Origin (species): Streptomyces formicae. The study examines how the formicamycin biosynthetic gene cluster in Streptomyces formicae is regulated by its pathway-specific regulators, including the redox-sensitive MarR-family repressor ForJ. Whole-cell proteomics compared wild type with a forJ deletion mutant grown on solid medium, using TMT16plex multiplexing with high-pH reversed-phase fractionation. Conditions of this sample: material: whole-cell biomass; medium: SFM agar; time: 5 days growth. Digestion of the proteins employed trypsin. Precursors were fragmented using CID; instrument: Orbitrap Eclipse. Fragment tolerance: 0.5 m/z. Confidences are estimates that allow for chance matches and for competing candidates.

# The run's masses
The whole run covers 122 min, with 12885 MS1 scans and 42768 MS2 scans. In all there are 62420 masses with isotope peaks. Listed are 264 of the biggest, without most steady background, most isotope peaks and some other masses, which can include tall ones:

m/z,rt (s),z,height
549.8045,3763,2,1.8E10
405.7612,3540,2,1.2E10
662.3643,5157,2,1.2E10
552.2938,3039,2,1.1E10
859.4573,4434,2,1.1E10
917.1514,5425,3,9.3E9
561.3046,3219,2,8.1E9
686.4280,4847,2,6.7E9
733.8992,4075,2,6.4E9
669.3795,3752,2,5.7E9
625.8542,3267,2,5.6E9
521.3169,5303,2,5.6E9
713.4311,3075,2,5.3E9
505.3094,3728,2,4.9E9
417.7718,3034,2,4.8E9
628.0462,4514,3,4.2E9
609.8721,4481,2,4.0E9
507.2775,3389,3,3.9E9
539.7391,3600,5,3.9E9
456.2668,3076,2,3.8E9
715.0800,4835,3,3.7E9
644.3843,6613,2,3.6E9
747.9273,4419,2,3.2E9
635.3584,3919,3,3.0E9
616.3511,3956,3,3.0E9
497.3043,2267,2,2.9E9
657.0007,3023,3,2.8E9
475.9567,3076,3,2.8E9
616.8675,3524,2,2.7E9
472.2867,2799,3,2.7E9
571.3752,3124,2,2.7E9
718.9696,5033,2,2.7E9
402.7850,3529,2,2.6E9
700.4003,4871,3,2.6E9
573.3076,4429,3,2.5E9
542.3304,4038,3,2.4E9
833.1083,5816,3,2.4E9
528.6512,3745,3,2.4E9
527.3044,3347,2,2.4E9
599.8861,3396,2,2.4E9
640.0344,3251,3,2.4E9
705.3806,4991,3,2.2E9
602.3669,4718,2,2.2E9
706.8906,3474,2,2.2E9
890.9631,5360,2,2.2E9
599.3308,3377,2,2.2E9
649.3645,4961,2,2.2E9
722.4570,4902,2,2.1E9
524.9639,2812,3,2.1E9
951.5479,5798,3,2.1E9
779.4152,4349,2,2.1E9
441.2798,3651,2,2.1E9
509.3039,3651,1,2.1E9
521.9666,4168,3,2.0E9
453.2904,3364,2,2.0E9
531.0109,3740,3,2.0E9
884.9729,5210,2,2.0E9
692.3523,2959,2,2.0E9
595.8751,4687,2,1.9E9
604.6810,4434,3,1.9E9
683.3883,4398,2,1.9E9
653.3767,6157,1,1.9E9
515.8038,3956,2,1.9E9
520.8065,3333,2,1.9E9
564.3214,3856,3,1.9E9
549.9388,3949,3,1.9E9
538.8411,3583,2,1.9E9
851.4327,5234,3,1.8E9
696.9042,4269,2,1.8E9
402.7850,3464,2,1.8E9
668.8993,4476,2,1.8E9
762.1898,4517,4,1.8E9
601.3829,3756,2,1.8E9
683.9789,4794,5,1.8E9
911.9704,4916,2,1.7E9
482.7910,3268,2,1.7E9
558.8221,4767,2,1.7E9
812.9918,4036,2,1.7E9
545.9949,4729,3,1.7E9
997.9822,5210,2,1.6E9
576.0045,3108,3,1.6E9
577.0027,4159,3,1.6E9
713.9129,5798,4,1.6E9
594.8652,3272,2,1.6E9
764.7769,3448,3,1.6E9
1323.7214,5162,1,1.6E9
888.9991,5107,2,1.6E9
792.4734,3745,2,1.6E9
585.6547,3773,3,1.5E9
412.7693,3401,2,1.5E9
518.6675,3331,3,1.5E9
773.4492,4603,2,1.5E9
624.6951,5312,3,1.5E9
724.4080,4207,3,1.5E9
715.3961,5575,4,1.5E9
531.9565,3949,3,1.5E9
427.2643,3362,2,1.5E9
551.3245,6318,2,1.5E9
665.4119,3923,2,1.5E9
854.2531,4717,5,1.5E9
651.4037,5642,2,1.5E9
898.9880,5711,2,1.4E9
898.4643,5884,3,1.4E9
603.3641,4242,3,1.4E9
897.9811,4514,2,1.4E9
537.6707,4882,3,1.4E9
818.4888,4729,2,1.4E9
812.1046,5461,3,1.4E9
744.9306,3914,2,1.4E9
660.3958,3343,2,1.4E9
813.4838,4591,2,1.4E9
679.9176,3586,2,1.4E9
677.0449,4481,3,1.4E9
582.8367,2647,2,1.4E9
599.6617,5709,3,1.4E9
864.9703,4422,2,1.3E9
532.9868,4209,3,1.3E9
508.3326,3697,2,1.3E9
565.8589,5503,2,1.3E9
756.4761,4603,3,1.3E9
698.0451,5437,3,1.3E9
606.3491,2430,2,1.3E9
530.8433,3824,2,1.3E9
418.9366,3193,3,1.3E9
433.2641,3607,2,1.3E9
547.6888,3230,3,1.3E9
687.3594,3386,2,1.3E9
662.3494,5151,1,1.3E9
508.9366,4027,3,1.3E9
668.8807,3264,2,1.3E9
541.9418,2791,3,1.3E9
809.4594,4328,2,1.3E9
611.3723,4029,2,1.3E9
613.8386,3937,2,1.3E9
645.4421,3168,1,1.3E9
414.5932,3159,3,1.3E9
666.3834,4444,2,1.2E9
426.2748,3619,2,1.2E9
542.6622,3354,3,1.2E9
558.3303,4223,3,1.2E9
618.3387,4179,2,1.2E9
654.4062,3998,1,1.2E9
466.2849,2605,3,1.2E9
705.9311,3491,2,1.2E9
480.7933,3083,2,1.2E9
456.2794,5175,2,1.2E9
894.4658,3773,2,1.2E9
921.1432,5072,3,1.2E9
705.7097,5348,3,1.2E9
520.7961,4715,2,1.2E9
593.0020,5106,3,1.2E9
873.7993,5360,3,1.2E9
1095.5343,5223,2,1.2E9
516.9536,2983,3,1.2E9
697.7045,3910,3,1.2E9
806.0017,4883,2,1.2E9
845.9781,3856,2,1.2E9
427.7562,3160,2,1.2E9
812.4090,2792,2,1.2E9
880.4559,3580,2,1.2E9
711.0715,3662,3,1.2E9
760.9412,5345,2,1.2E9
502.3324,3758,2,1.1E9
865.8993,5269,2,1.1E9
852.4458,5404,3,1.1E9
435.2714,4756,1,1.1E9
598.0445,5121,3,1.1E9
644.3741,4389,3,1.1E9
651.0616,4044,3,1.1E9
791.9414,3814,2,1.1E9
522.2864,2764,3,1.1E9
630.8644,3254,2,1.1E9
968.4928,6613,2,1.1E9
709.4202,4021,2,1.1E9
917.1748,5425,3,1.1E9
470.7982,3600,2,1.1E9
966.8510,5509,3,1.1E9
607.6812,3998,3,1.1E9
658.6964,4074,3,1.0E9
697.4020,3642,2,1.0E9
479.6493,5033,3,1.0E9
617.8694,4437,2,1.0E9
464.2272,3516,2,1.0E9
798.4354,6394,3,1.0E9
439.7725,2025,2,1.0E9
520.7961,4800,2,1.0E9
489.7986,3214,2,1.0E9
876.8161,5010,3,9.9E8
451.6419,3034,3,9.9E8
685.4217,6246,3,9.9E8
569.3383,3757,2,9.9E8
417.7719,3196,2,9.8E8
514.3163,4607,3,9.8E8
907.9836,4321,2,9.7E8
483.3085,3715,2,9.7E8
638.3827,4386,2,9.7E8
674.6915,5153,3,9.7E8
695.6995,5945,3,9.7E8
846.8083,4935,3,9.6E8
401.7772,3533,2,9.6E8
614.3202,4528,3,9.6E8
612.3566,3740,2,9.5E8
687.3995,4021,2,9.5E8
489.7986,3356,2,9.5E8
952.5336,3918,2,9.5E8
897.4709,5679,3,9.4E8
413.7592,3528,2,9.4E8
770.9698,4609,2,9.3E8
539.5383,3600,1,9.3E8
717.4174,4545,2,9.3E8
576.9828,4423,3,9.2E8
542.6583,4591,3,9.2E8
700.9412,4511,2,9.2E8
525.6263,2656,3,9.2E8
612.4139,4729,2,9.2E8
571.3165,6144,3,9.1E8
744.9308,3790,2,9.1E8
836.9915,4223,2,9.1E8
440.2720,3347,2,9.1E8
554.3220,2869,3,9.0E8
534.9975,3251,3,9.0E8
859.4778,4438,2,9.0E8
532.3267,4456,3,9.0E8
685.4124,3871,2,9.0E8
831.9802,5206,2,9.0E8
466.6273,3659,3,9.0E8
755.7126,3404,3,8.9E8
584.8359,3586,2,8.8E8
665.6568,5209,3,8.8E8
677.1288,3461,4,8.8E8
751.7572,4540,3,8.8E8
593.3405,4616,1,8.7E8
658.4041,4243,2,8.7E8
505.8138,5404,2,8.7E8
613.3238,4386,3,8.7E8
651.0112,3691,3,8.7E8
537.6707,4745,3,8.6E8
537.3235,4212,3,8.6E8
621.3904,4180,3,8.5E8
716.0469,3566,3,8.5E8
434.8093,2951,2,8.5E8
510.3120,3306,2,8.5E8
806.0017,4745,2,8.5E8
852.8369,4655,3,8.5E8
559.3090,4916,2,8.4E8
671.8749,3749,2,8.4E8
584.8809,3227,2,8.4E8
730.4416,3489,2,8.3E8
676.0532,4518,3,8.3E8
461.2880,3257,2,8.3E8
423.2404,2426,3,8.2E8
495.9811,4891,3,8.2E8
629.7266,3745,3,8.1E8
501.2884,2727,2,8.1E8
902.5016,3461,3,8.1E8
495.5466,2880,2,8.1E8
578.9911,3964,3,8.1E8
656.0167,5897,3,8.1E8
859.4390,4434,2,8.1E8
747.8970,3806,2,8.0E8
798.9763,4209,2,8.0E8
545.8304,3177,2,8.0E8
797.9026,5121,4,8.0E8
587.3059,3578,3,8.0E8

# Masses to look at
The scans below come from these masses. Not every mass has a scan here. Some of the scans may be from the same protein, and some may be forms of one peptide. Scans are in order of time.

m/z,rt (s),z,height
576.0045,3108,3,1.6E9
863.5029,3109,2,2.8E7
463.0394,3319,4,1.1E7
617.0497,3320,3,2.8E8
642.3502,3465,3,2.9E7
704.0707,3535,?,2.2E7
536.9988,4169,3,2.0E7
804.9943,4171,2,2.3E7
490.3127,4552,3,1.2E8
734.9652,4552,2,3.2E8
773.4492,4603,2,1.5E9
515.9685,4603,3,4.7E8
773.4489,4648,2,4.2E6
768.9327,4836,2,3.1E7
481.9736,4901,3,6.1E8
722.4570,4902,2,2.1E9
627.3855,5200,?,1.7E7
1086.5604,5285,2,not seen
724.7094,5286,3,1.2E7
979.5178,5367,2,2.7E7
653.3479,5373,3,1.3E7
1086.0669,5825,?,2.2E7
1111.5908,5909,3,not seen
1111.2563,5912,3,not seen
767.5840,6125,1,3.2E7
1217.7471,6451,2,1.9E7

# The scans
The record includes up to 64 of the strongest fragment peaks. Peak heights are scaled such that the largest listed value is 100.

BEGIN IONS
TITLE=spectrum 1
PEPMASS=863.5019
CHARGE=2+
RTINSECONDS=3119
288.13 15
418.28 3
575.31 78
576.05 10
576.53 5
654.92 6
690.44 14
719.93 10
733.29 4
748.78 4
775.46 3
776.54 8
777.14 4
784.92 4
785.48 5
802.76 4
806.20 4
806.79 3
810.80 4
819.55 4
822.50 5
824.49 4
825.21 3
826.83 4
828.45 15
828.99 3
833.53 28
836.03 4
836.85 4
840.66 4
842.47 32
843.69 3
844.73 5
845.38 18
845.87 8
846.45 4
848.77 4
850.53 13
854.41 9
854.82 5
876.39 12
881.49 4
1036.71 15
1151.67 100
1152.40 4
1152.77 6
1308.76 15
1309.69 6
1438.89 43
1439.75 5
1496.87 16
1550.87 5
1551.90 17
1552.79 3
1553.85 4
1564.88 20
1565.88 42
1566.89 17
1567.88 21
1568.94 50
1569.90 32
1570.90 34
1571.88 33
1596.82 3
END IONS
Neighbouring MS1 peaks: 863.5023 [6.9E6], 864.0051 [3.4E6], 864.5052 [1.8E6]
Peptide candidates:
#1 [+304.2071]-LK[+304.2071]GEDSAEIR (99%)
Peaks accounted for:
1151.67,b(5)
575.31,y(5)
1438.89,b(8)
833.53,b(2)-NH3
1551.90,b(9)
1036.71,b(4)
288.13,y(2)
1308.76,y(9)
690.44,y(6)
850.53,b(2)
876.39,y(8)
719.93,b(8)²⁺
854.41,parent-H2O²⁺
776.54,b(9)²⁺
654.92,y(9)²⁺
1439.75,b(8) isotope
822.50,a(2)
418.28,b(1)
1552.79,b(9) isotope

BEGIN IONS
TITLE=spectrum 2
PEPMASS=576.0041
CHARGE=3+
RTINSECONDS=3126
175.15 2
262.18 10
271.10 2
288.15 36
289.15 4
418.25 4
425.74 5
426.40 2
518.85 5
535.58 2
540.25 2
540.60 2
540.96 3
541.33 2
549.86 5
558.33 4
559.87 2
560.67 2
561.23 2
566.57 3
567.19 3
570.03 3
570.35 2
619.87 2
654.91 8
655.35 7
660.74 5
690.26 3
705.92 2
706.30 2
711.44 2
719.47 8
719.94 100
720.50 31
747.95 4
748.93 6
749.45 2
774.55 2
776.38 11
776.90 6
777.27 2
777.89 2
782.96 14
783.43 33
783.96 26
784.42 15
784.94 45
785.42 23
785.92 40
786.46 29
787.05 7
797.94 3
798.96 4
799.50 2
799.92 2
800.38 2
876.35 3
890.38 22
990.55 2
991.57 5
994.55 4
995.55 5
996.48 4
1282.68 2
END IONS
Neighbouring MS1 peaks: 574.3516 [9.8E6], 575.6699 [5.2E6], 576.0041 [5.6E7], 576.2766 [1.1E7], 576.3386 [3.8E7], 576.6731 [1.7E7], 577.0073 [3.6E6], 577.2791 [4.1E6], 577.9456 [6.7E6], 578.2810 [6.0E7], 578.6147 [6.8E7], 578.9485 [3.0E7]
The same neutral mass as scan 1, at another charge and at about the same time. Recurring here: that scan's b(1), b(8)²⁺, b(9)²⁺, y(2), y(6), y(8) and y(9)²⁺.
Peptide candidates:
#1 [+304.2071]-LK[+304.2071]GEDSAEIR (99%)
Peaks accounted for:
719.94,b(8)²⁺
288.15,y(2)
776.38,b(9)²⁺
654.91,y(9)²⁺
518.85,b(4)²⁺
418.25,b(1)
558.33,y(5)-NH3
876.35,y(8)
690.26,y(6)
175.15,y(1)
271.10,y(2)-NH3

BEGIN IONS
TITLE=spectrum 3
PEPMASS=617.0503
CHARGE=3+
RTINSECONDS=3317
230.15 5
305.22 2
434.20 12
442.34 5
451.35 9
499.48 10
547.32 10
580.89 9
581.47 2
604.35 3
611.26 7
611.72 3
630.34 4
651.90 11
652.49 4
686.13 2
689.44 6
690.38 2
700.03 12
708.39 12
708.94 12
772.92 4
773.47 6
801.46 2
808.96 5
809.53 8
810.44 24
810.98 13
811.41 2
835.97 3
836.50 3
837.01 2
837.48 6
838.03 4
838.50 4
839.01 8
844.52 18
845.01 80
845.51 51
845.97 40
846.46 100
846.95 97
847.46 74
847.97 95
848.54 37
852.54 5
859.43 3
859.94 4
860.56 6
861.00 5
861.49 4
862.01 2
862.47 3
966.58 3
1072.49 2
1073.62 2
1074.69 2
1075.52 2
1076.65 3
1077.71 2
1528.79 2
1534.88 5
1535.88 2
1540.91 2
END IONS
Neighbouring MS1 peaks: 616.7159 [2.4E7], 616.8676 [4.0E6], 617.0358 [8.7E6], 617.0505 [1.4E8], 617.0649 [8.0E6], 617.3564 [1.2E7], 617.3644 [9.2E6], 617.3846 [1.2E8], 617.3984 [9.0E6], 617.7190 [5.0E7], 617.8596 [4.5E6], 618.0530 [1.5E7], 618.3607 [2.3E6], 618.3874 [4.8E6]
Peptide candidates:
#1 [+304.2071]-EIAAYNK[+304.2071]K[+304.2071] (90%)
Peaks accounted for:
700.03,b(7)²⁺
708.94,y(7)²⁺
434.20,b(1)
651.90,y(6)²⁺
499.48,y(3)²⁺
547.32,b(2)
580.89,y(4)²⁺
451.35,y(1)
611.26,parent-H2O³⁺
689.44,b(4)
442.34,y(2)²⁺
852.54,b(5)
966.58,b(6)
690.38,b(4) isotope

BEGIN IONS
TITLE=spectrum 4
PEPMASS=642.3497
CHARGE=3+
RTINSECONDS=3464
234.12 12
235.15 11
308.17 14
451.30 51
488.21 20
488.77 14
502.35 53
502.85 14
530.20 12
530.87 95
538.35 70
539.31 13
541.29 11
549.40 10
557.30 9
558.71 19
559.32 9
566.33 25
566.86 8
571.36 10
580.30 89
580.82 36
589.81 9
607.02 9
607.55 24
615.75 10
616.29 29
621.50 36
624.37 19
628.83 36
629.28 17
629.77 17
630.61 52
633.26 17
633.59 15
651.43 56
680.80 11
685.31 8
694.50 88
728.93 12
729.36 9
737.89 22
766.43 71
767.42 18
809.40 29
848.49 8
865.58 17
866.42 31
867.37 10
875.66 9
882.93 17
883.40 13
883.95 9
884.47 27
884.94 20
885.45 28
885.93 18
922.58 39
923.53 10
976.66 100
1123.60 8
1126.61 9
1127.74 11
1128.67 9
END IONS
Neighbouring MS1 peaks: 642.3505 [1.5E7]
Peptide candidates:
#1 [+304.2071]-QFNN[+0.9840]GHGVDLSK[+304.2071] (80%)
#2 [+304.2071]-Q[+0.9840]FNNGHGVDLSK[+304.2071] (10%)
#3 [+304.2071]-QFN[+0.9840]NGHGVDLSK[+304.2071] (5%)
Fragments explained for the leading candidate:
580.30,b(2) or b(8)²⁺
694.50,b(10)²⁺
766.43,y(4)
538.35,y(2)
651.43,y(3)
502.35,b(6)²⁺
451.30,y(1)
922.58,y(6)
628.83,b(9)-H2O²⁺
866.42,b(5)
616.29,y(9)²⁺
809.40,b(4)
737.89,b(11)²⁺ or y(11)-H2O²⁺
558.71,y(8)²⁺
767.42,y(4) isotope
865.58,y(5)
539.31,y(2) isotope
728.93,b(11)-H2O²⁺
923.53,y(6) isotope
571.36,b(8)-H2O²⁺
867.37,b(5) isotope
848.49,y(5)-NH3 or b(5)-H2O
685.31,b(10)-H2O²⁺

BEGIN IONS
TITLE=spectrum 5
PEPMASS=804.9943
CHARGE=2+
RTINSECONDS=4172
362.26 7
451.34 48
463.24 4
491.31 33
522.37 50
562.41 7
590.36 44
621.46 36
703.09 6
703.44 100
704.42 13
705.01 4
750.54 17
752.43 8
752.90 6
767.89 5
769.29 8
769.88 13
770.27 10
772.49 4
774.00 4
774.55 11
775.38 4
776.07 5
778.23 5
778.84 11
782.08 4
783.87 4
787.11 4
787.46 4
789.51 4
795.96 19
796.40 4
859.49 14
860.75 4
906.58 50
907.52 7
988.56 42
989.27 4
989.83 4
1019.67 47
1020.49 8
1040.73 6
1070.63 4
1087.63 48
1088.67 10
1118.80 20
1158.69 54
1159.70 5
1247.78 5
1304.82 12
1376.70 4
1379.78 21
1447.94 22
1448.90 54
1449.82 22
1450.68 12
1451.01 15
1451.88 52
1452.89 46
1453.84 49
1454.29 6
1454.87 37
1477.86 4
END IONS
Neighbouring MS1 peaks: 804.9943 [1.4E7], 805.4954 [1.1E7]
Peptide candidates:
#1 [+304.2071]-GEVLVGEVAK[+304.2071] (99%)
Peaks accounted for:
703.44,b(4)
1158.69,b(9)
906.58,y(6)
522.37,y(2)
451.34,y(1)
1087.63,b(8)
1019.67,y(7)
590.36,b(3)
988.56,b(7)
621.46,y(3)
491.31,b(2)
1118.80,y(8)
795.96,parent-H2O²⁺
750.54,y(4)
859.49,b(6)
704.42,b(4) isotope
774.55,a(5)
1088.67,b(8) isotope
1020.49,y(7) isotope
562.41,a(3)
907.52,y(6) isotope
362.26,b(1)
1159.70,b(9) isotope
1247.78,y(9)
789.51,y(5)-H2O
1070.63,b(8)-NH3
463.24,a(2)

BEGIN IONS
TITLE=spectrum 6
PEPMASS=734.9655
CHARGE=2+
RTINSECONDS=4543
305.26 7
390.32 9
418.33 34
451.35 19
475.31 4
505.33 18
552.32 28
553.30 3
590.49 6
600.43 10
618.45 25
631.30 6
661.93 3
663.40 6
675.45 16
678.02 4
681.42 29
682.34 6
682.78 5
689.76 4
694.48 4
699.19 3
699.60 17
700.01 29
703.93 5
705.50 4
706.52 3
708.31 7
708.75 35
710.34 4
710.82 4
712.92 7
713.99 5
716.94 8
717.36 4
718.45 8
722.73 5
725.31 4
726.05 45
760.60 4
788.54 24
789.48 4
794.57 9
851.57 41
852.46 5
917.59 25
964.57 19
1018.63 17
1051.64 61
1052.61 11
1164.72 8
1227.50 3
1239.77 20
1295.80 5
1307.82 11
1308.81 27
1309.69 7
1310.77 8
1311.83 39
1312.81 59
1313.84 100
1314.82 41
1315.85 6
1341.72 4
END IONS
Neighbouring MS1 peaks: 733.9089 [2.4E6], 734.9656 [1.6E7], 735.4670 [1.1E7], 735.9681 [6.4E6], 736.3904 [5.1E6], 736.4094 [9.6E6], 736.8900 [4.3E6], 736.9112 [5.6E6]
Peptide candidates:
#1 [+304.2071]-LSLGIETK[+304.2071] (99%)
Peaks accounted for:
1051.64,y(7)
726.05,parent-H2O²⁺
851.57,y(5)
418.33,b(1)
681.42,y(3)
552.32,y(2)
618.45,b(3)
917.59,b(6)
788.54,b(5)
451.35,y(1)
964.57,y(6)
505.33,b(2)
1018.63,b(7)
675.45,b(4)
1052.61,y(7) isotope
600.43,b(3)-H2O
390.32,a(1)
794.57,y(4)
590.49,a(3)
663.40,y(3)-H2O
682.34,y(3) isotope
852.46,y(5) isotope
760.60,a(5)
789.48,b(5) isotope
553.30,y(2) isotope

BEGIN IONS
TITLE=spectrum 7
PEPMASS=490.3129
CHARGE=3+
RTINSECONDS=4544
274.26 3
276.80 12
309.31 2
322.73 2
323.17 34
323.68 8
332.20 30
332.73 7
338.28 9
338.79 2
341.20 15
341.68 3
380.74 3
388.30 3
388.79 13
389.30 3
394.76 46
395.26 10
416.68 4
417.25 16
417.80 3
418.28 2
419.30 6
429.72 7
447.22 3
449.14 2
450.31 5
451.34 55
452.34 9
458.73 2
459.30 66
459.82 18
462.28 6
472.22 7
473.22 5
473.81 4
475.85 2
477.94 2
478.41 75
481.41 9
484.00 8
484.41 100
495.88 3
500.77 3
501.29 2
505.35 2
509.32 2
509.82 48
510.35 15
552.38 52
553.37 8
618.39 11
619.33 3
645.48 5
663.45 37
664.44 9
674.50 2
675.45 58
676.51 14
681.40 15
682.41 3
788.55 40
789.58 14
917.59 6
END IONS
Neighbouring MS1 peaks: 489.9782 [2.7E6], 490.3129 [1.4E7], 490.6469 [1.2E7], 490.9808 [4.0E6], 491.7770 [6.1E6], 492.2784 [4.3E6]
Same neutral mass as scan 6, at another charge and at about the same time. Recurring here: scan 6's b(2), b(3), b(4), b(5), b(6), y(1), y(2) and y(3).
Peptide candidates:
#1 [+304.2071]-LSLGIETK[+304.2071] (99%)
Peaks accounted for:
484.41,parent-H2O³⁺
459.30,b(6)²⁺
675.45,b(4)
451.34,y(1)
552.38,y(2)
509.82,b(7)²⁺
394.76,b(5)²⁺
788.55,b(5)
663.45,y(3)-H2O
417.25,y(5)-H2O²⁺
341.20,y(3)²⁺
681.40,y(3)
676.51,b(4) isotope
789.58,b(5) isotope
388.79,y(4)-H2O²⁺
276.80,y(2)²⁺
618.39,b(3)
338.28,b(4)²⁺
452.34,y(1) isotope
553.37,y(2) isotope
917.59,b(6)
619.33,b(3) isotope
682.41,y(3) isotope
505.35,b(2)

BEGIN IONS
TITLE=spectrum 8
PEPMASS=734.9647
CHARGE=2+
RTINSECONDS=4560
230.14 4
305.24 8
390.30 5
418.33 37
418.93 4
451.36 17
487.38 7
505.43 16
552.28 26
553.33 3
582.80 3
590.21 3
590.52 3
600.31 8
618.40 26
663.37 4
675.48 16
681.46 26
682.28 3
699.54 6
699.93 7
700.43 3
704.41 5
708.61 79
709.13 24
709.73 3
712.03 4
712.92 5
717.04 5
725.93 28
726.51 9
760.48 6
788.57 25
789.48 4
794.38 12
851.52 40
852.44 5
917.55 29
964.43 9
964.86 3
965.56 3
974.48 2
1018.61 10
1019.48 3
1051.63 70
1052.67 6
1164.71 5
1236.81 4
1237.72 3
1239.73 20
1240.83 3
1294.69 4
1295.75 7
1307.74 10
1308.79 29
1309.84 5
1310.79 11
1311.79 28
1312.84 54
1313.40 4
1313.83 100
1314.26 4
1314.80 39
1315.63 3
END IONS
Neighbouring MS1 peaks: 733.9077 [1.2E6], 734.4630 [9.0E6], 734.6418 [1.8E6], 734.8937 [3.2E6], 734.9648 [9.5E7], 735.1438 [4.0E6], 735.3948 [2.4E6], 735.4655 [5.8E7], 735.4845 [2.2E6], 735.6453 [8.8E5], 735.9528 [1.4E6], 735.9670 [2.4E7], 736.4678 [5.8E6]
Same precursor as scan 6 and at about the same time. The peaks in common include that scan's b(6), b(7), y(1), y(2), y(3), y(4), y(5) and y(7).
Peptide candidates:
#1 [+304.2071]-LSLGIETK[+304.2071] (99%)
Peaks accounted for:
1051.63,y(7)
851.52,y(5)
418.33,b(1)
917.55,b(6)
725.93,parent-H2O²⁺
681.46,y(3)
552.28,y(2)
618.40,b(3)
788.57,b(5)
451.36,y(1)
675.48,b(4)
505.43,b(2)
794.38,y(4)
1018.61,b(7)
600.31,b(3)-H2O
487.38,b(2)-H2O
1052.67,y(7) isotope
760.48,a(5)
852.44,y(5) isotope
390.30,a(1)
789.48,b(5) isotope
663.37,y(3)-H2O
553.33,y(2) isotope
1019.48,b(7) isotope
590.52,a(3)
682.28,y(3) isotope

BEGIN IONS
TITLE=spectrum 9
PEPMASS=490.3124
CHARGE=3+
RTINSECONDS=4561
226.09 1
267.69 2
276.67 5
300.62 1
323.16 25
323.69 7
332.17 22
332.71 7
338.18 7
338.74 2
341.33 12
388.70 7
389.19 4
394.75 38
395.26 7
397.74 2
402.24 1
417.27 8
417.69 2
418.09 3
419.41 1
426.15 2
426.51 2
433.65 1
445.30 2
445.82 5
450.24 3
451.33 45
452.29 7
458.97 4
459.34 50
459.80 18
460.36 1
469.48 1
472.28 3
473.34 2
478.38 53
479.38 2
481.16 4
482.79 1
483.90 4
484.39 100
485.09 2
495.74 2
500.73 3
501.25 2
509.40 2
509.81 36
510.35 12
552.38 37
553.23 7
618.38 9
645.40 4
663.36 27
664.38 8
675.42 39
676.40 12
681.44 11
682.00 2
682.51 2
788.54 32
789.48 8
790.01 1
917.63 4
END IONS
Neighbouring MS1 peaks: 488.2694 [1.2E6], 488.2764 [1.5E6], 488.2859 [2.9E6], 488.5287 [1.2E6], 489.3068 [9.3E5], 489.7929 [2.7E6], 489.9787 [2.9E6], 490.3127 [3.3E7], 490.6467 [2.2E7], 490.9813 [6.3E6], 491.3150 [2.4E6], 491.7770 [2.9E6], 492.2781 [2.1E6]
Same neutral mass as scan 8, at another charge and at about the same time. The peaks in common include scan 8's b(3), b(4), b(5), b(6), y(1), y(2) and y(3).
Peptide candidates:
#1 [+304.2071]-LSLGIETK[+304.2071] (99%)
Peaks accounted for:
484.39,parent-H2O³⁺
459.34,b(6)²⁺
451.33,y(1)
675.42,b(4)
394.75,b(5)²⁺
552.38,y(2)
509.81,b(7)²⁺
788.54,b(5)
663.36,y(3)-H2O
676.40,b(4) isotope
341.33,y(3)²⁺
681.44,y(3)
618.38,b(3)
789.48,b(5) isotope
417.27,y(5)-H2O²⁺
553.23,y(2) isotope
452.29,y(1) isotope
338.18,b(4)²⁺
276.67,y(2)²⁺
917.63,b(6)
450.24,b(6)-H2O²⁺

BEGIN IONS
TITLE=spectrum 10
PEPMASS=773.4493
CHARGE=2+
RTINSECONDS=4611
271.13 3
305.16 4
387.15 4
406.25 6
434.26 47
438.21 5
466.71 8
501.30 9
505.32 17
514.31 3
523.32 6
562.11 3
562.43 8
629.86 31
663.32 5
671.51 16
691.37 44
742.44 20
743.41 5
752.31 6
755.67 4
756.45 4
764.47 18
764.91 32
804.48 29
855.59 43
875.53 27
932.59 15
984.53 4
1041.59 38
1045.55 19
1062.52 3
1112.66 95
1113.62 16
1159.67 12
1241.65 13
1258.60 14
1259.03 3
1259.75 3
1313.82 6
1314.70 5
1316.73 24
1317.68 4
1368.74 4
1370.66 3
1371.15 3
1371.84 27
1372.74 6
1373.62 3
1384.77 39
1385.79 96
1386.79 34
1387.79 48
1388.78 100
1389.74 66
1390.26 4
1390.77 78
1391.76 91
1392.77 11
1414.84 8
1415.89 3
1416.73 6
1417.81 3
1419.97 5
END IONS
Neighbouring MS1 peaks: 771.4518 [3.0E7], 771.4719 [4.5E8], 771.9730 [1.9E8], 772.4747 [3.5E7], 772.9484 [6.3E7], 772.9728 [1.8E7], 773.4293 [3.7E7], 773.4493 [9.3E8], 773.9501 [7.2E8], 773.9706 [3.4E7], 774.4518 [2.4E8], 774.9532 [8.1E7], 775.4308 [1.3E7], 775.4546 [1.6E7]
Peptide candidates:
#1 [+304.2071]-EAGEIAGLNVLR (99%)
Peaks accounted for:
1112.66,y(11)
434.26,b(1)
691.37,b(4)
855.59,y(8)
1041.59,y(10)
804.48,b(5)
1371.84,b(11)
875.53,b(6)
742.44,y(7)
1045.55,b(8)
764.47,parent-H2O²⁺
505.32,b(2)
671.51,y(6)
1113.62,y(11) isotope
932.59,b(7)
1258.60,b(10)
1241.65,b(10)-NH3
1159.67,b(9)
501.30,y(4)
562.43,b(3)
406.25,a(1)
1372.74,b(11) isotope
663.32,a(4)
743.41,y(7) isotope
984.53,y(9)
387.15,y(3)
271.13,y(2)-NH3

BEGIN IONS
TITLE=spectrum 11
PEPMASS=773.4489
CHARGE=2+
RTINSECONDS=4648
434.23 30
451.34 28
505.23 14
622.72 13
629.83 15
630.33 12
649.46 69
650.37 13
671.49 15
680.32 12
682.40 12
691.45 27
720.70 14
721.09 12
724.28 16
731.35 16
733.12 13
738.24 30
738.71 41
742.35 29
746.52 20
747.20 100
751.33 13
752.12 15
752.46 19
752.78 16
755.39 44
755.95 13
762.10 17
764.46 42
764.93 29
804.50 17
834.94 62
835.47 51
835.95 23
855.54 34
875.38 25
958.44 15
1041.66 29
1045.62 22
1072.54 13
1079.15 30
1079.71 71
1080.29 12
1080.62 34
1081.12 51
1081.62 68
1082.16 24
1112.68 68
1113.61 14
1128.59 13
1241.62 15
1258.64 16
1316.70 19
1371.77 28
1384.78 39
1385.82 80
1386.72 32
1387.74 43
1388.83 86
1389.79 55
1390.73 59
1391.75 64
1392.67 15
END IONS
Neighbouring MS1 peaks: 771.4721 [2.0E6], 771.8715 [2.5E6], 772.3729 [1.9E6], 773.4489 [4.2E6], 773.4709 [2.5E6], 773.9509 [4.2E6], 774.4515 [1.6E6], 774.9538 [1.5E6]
Same precursor as scan 10. Shared peaks include scan 10's b(8), b(10), b(11), y(6), y(7), y(8), y(10) and y(11).
Peptide candidates:
#1 [+304.2071]-EAGEIAGLNVLR (99%)
Peaks accounted for:
1112.68,y(11)
764.46,parent-H2O²⁺
855.54,y(8)
434.23,b(1)
1041.66,y(10)
742.35,y(7)
1371.77,b(11)
691.45,b(4)
875.38,b(6)
1045.62,b(8)
804.50,b(5)
1258.64,b(10)
1241.62,b(10)-NH3
671.49,y(6)
505.23,b(2)
1113.61,y(11) isotope

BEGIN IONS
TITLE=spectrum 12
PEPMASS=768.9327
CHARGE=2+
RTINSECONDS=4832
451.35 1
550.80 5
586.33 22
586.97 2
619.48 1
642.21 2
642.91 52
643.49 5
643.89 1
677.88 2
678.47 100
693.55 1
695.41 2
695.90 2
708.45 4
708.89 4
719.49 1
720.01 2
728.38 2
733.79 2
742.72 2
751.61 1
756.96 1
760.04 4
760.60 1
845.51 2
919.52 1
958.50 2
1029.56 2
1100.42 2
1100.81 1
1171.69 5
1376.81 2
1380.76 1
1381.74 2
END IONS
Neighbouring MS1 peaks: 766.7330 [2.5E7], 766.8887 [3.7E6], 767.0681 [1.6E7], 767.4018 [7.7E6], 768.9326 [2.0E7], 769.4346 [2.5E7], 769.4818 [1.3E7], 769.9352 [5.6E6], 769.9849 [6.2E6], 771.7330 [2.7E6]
Peptide candidates:
#1 [+304.2071]-IVNEPTAAALAY (90%)
Peaks accounted for:
586.33,b(9)²⁺
1171.69,b(9)
760.04,parent-H2O²⁺

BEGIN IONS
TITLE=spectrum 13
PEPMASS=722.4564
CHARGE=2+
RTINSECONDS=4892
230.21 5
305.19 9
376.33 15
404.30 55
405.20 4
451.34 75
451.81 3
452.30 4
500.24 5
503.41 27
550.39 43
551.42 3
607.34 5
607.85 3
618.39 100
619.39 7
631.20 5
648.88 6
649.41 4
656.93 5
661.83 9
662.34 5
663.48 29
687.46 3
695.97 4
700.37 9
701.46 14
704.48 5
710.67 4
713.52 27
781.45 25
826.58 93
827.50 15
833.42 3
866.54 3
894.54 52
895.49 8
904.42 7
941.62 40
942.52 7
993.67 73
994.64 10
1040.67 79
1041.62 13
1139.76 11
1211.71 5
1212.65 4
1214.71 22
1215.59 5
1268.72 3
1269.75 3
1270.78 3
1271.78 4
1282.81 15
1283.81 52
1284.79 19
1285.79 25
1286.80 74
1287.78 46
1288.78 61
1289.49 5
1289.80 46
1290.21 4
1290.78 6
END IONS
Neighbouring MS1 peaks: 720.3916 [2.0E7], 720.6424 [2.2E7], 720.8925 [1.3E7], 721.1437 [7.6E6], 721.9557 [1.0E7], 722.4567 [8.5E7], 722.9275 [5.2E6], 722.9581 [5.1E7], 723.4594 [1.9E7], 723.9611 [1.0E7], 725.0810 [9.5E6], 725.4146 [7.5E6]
Peptide candidates:
#1 [+304.2071]-VVDYLVK[+304.2071] (99%)
Peaks accounted for:
618.39,b(3)
826.58,y(4)
1040.67,y(6)
451.34,y(1)
993.67,b(6)
404.30,b(1)
894.54,b(5)
550.39,y(2)
941.62,y(5)
663.48,y(3)
713.52,parent-H2O²⁺
503.41,b(2)
781.45,b(4)
376.33,a(1)
827.50,y(4) isotope
1041.62,y(6) isotope
994.64,b(6) isotope
895.49,b(5) isotope
619.39,b(3) isotope
942.52,y(5) isotope
405.20,b(1) isotope
551.42,y(2) isotope
866.54,a(5)

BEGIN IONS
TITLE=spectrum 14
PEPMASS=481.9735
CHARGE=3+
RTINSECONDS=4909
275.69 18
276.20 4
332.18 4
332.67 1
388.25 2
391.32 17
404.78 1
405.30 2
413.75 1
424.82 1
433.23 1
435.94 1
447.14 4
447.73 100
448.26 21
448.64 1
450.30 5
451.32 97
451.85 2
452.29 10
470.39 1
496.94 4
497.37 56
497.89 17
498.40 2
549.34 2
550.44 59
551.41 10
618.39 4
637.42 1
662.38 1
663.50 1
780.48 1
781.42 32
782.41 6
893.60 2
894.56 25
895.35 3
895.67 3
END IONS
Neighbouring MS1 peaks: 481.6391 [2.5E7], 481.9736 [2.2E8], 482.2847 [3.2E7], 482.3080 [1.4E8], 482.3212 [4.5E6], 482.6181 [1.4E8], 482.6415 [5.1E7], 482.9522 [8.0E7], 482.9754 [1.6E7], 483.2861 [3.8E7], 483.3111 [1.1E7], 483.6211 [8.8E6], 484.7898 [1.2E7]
The same neutral mass as scan 13, at another charge and at about the same time. Recurring here: that scan's b(3), b(4), b(5), y(1) and y(2).
Peptide candidates:
#1 [+304.2071]-VVDYLVK[+304.2071] (99%)
Peaks accounted for:
447.73,b(5)²⁺
451.32,y(1)
550.44,y(2)
497.37,b(6)²⁺
781.42,b(4)
894.56,b(5)
275.69,y(2)²⁺
391.32,b(4)²⁺
551.41,y(2) isotope
782.41,b(4) isotope
618.39,b(3)
332.18,y(3)²⁺

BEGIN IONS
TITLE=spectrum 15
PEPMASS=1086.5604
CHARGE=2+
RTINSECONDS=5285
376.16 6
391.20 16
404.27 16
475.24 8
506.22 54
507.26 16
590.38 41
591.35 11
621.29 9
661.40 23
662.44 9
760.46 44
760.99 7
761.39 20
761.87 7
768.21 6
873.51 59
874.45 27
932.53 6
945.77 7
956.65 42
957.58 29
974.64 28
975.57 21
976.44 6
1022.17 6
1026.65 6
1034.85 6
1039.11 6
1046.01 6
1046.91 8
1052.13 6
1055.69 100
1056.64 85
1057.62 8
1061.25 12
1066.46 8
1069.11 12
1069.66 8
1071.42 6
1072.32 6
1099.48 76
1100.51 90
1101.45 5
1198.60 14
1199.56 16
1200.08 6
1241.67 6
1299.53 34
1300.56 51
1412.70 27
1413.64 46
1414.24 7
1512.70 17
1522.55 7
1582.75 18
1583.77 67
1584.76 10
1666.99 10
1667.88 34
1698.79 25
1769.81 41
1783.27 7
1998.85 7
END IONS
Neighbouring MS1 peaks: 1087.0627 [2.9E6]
Peptide candidates:
#1 [+304.2071]-VADAVITVPAYFN[+0.9840]DSER (99%)
Peaks accounted for:
1055.69,b(8)-H2O
1056.64,b(8)-H2O isotope
1099.48,y(9)
873.51,b(6)
506.22,y(4)
760.46,b(5)
956.65,b(7)-H2O
590.38,b(3)
1299.53,y(11)
957.58,b(7)-H2O isotope
974.64,b(7)
874.45,b(6) isotope
1412.70,y(12)
661.40,b(4)
975.57,b(7) isotope
1582.75,y(14)
391.20,y(3)
507.26,y(4) isotope
404.27,b(1)
1198.60,y(10)
591.35,b(3) isotope
1666.99,b(13)
662.44,b(4) isotope
621.29,y(5)
475.24,b(2)
768.21,y(6)
376.16,a(1)
1241.67,b(10)

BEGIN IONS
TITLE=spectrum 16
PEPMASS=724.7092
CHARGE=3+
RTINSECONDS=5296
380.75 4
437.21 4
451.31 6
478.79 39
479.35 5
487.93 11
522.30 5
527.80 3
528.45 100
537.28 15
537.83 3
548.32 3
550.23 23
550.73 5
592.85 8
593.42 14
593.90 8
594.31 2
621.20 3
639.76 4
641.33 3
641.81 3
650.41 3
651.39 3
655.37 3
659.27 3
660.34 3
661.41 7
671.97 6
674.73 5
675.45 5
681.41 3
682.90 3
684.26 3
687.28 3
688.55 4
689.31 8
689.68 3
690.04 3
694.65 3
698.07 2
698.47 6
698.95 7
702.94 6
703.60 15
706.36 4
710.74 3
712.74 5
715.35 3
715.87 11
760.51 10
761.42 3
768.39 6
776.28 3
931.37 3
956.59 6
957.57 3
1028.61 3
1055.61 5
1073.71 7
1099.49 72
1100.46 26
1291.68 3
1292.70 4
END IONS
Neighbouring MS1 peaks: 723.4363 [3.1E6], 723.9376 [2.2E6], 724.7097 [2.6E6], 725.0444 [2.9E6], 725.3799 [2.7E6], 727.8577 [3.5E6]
Same neutral mass as scan 15, at another charge and at about the same time. Recurring here: that scan's b(4), b(5), y(5), y(6) and y(9).
Peptide candidates:
#1 [+304.2071]-VADAVITVPAYFN[+0.9840]DSER (85%)
#2 something else (15%)
Peaks accounted for:
528.45,b(8)-H2O²⁺
1099.49,y(9)
1100.46,y(9) isotope
550.23,y(9)²⁺
537.28,b(8)²⁺
487.93,b(7)²⁺
760.51,b(5)
1073.71,b(8)
661.41,b(4)
768.39,y(6)
702.94,b(11)²⁺
956.59,b(7)-H2O
931.37,y(7)
650.41,y(11)²⁺
761.42,b(5) isotope
621.20,y(5)
957.57,b(7)-H2O isotope

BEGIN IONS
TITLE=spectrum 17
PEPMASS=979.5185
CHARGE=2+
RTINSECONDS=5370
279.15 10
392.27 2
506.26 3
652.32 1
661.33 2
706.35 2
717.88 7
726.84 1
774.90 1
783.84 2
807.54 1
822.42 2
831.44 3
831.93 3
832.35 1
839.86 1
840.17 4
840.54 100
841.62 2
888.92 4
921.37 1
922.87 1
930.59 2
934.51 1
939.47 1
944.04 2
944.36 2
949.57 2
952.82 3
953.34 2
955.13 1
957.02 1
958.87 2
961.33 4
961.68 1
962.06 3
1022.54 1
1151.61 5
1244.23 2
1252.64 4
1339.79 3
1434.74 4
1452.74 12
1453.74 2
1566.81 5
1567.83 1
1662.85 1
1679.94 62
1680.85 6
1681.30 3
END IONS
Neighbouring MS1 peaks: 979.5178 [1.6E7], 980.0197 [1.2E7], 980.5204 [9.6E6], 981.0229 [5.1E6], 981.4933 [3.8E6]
Peptide candidates:
#1 [+304.2071]-IELSSSTETSINLPY (99%)
Peaks accounted for:
1679.94,b(13)
1452.74,b(11)
279.15,y(2)
1680.85,b(13) isotope
1151.61,b(8)
1566.81,b(12)
1252.64,b(9)
1434.74,b(11)-H2O
1339.79,b(10)
506.26,y(4)
392.27,y(3)
1453.74,b(11) isotope
706.35,y(6)
1662.85,b(13)-NH3
1022.54,b(7)
1567.83,b(12) isotope

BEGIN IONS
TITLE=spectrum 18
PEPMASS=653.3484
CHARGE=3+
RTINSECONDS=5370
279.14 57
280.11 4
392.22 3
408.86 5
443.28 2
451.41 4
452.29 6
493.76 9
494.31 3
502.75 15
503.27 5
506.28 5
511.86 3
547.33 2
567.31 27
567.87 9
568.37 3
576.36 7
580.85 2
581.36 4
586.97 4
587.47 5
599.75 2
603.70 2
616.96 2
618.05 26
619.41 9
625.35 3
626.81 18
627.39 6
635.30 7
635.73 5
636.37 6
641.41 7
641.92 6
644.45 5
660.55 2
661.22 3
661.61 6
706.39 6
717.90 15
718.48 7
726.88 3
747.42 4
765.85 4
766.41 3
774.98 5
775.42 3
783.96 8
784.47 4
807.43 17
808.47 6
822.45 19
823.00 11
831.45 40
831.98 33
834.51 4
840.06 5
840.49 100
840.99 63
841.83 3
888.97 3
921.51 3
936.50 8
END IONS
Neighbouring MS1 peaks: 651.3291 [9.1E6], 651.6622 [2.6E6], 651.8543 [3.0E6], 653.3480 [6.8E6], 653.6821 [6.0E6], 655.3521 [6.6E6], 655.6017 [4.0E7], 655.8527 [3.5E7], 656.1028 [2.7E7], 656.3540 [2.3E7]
The same neutral mass as scan 17, in a different charge state and at about the same time. Shared peaks include scan 17's y(2), y(3), y(4) and y(6).
Peptide candidates:
#1 [+304.2071]-IELSSSTETSINLPY (90%)
Peaks accounted for:
840.49,b(13)²⁺
279.14,y(2)
831.45,b(13)-H2O²⁺
567.31,b(8)-H2O²⁺
618.05,b(9)-H2O²⁺
626.81,b(9)²⁺
807.43,y(7)
502.75,b(7)-H2O²⁺
717.90,b(11)-H2O²⁺
619.41,y(5)
783.96,b(12)²⁺
936.50,y(8)
576.36,b(8)²⁺
706.39,y(6)
808.47,y(7) isotope
506.28,y(4)
747.42,b(4)
834.51,b(5)
392.22,y(3)
921.51,b(6)
547.33,b(2)
660.55,b(3)

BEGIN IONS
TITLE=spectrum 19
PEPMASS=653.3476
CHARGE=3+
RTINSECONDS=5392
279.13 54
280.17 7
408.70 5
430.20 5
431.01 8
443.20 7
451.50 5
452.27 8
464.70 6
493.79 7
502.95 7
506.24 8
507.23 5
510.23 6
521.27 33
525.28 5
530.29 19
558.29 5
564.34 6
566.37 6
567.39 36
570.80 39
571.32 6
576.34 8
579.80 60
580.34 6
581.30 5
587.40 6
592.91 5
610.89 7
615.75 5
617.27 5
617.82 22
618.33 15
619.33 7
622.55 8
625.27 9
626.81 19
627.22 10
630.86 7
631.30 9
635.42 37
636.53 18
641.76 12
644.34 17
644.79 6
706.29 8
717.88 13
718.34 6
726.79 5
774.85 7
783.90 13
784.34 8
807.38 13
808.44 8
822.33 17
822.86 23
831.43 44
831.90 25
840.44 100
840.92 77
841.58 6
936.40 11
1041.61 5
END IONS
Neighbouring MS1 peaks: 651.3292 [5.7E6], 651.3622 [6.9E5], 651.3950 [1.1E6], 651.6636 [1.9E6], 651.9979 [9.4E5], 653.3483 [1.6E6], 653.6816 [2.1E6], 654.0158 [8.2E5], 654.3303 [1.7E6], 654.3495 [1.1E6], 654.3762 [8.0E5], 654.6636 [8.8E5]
The same neutral mass as scan 17, at another charge and at about the same time. Recurring here: scan 17's y(2), y(4) and y(6).
Peptide candidates:
#1 [+304.2071]-IELSSSTETSINLPY (90%)
Peaks accounted for:
840.44,b(13)²⁺
279.13,y(2)
831.43,b(13)-H2O²⁺
567.39,b(8)-H2O²⁺
617.82,b(9)-H2O²⁺
626.81,b(9)²⁺
807.38,y(7)
783.90,b(12)²⁺
717.88,b(11)-H2O²⁺
936.40,y(8)
706.29,y(6)
506.24,y(4)
576.34,b(8)²⁺
808.44,y(7) isotope

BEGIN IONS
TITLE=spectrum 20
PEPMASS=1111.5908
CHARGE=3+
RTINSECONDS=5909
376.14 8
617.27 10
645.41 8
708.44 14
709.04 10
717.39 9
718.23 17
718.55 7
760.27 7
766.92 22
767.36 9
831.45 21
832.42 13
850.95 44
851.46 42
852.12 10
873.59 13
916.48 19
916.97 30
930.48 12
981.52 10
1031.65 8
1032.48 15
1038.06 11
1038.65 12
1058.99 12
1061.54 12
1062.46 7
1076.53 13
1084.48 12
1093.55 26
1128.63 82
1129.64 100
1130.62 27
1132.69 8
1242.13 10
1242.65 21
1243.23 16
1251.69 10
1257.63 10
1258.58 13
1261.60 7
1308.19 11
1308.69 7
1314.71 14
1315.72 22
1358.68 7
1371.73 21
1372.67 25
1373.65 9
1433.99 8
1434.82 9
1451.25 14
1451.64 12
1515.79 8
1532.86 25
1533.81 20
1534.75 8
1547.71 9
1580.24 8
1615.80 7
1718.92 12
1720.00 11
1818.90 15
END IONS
Peptide candidates:
#1 [+304.2071]-AVGIDLGTTN[+0.9840]SVVSVLEGGEPTVITNAEGAR at M+1 (90%)
Peaks accounted for:
1128.63,y(11)
850.95,b(15)-H2O²⁺
916.97,b(16)²⁺
1532.86,b(13)
766.92,b(13)²⁺
831.45,y(8)
1371.73,y(14)
1533.81,b(13) isotope
718.23,y(7)
1451.25,b(27)²⁺
1314.71,y(13)
873.59,b(6)
832.42,y(8) isotope
930.48,y(9)
1718.92,b(15)
1720.00,b(15) isotope
1308.19,b(24)²⁺
1038.06,b(19)²⁺
1257.63,y(12)
981.52,b(17)²⁺
617.27,y(6)
717.39,b(12)²⁺
1132.69,b(9)
645.41,b(4)
376.14,b(1)
1358.68,b(25)²⁺

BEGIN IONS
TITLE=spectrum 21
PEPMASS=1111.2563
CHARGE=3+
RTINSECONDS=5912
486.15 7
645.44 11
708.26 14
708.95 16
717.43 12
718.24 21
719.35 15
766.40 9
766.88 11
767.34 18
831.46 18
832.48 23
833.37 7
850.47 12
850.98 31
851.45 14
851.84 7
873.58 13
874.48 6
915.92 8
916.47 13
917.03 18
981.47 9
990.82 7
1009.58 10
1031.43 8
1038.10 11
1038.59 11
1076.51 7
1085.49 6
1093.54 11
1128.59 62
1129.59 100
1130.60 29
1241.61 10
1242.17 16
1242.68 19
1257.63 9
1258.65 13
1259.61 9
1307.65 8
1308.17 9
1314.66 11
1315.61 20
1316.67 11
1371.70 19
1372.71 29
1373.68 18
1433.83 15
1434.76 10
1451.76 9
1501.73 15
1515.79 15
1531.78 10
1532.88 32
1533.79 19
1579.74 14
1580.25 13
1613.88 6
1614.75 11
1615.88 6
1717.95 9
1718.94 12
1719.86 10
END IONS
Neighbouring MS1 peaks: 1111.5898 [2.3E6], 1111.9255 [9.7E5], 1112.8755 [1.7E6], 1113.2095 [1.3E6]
Peptide candidates:
#1 [+304.2071]-AVGIDLGTTN[+0.9840]SVVSVLEGGEPTVITNAEGAR (75%)
#2 something else (25%)
Peaks accounted for:
1128.59,y(11)
1532.88,b(13)
850.98,b(15)-H2O²⁺
718.24,y(7)
1533.79,b(13) isotope
1371.70,y(14)
831.46,y(8)
1242.17,b(23)-H2O²⁺
1433.83,b(12)
1515.79,b(28)²⁺ or b(13)-NH3
873.58,b(6)
916.47,b(16)²⁺
1718.94,b(15)
1038.10,b(19)²⁺
645.44,b(4)
1314.66,y(13)
1719.86,b(15) isotope
1009.58,b(18)²⁺
1434.76,b(12) isotope
1257.63,y(12)
1307.65,b(24)²⁺
486.15,y(5)-NH3
874.48,b(6) isotope
1613.88,y(16)

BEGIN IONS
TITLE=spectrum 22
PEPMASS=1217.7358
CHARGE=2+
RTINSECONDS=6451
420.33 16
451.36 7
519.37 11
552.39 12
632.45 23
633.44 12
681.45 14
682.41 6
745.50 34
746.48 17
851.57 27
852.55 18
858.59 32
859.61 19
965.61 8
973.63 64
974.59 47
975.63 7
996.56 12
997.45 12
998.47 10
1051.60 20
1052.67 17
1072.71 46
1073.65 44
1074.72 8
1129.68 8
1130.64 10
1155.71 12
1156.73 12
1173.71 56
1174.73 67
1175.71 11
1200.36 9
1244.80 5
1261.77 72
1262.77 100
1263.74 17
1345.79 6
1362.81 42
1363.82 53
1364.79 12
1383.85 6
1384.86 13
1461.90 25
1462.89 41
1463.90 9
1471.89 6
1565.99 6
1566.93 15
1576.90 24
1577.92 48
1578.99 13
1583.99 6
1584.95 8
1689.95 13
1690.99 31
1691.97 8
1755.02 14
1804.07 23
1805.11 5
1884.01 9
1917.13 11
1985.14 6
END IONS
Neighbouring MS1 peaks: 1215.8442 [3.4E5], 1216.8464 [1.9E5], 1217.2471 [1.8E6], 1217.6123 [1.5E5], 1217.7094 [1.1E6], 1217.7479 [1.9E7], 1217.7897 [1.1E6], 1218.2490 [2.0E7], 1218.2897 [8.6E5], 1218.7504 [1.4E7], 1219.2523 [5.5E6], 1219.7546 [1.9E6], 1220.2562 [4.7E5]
Against scan 7, this peptide measures about 965.54 Da heavier. Recurring here: scan 7's y(1), y(2) and y(3). Shifted by that mass: scan 7's b(3) to 1583.99 (b(12) here).
Peptide candidates:
#1 [+304.2071]-DVLLLDVTPLSLGIETK[+304.2071] (99%)
Peaks accounted for:
1261.77,y(9)
973.63,b(6)
1173.71,b(8)
974.59,b(6) isotope
1072.71,b(7)
1362.81,y(10)
745.50,b(4)
858.59,b(5)
851.57,y(5)
1461.90,y(11)
1576.90,y(12)
632.45,b(3)
1051.60,y(7)
859.61,b(5) isotope
852.55,y(5) isotope
746.48,b(4) isotope
420.33,b(1)
681.45,y(3)
1689.95,y(13)
552.39,y(2)
633.44,b(3) isotope
1155.71,b(8)-H2O
519.37,b(2)
451.36,y(1)
1383.85,b(10)
1345.79,y(10)-NH3
1565.99,b(12)-H2O
682.41,y(3) isotope
1583.99,b(12)
1244.80,y(9)-NH3

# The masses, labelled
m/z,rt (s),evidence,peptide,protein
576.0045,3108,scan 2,[+304.2071]-LK[+304.2071]GEDSAEIR,dnaK
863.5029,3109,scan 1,[+304.2071]-LK[+304.2071]GEDSAEIR,dnaK
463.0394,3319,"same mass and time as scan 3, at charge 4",[+304.2071]-EIAAYNK[+304.2071]K[+304.2071],dnaK
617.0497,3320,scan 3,[+304.2071]-EIAAYNK[+304.2071]K[+304.2071],dnaK
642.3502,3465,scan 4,[+304.2071]-QFNN[+0.9840]GHGVDLSK[+304.2071] (site uncertain),dnaK
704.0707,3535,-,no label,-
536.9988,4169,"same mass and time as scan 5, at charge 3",[+304.2071]-GEVLVGEVAK[+304.2071],dnaK
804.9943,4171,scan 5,[+304.2071]-GEVLVGEVAK[+304.2071],dnaK
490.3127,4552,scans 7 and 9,[+304.2071]-LSLGIETK[+304.2071],dnaK
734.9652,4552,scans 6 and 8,[+304.2071]-LSLGIETK[+304.2071],dnaK
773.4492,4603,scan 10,[+304.2071]-EAGEIAGLNVLR,dnaK
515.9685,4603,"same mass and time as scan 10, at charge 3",[+304.2071]-EAGEIAGLNVLR,dnaK
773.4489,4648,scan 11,[+304.2071]-EAGEIAGLNVLR,dnaK
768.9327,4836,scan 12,[+304.2071]-IVNEPTAAALAY,dnaK
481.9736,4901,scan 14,[+304.2071]-VVDYLVK[+304.2071],dnaK
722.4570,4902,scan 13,[+304.2071]-VVDYLVK[+304.2071],dnaK
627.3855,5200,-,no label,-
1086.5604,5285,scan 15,[+304.2071]-VADAVITVPAYFN[+0.9840]DSER,dnaK
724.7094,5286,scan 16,[+304.2071]-VADAVITVPAYFN[+0.9840]DSER,dnaK
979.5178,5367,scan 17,[+304.2071]-IELSSSTETSINLPY,dnaK
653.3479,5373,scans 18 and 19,[+304.2071]-IELSSSTETSINLPY,dnaK
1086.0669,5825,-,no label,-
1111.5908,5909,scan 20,[+304.2071]-AVGIDLGTTN[+0.9840]SVVSVLEGGEPTVITNAEGAR at M+1,dnaK
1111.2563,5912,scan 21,[+304.2071]-AVGIDLGTTN[+0.9840]SVVSVLEGGEPTVITNAEGAR (uncertain),"dnaK, if the peptide is right"
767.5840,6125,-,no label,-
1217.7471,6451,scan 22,[+304.2071]-DVLLLDVTPLSLGIETK[+304.2071],dnaK

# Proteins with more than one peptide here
- Scans 1, 2, 3, 4, 5, 6, 7, 8, 9, 10, 11, 12, 13, 14, 15, 16, 17, 18, 19, 20 and 22: 12 peptides of Chaperone protein DnaK (dnaK, A0A291QBS4). These scans cover residues 4-34, 46-55, 111-127, 132-155, 206-224, 241-255, 359-375, 417-424 and 547-556 of its 624 residues. Scan 21 may belong here too.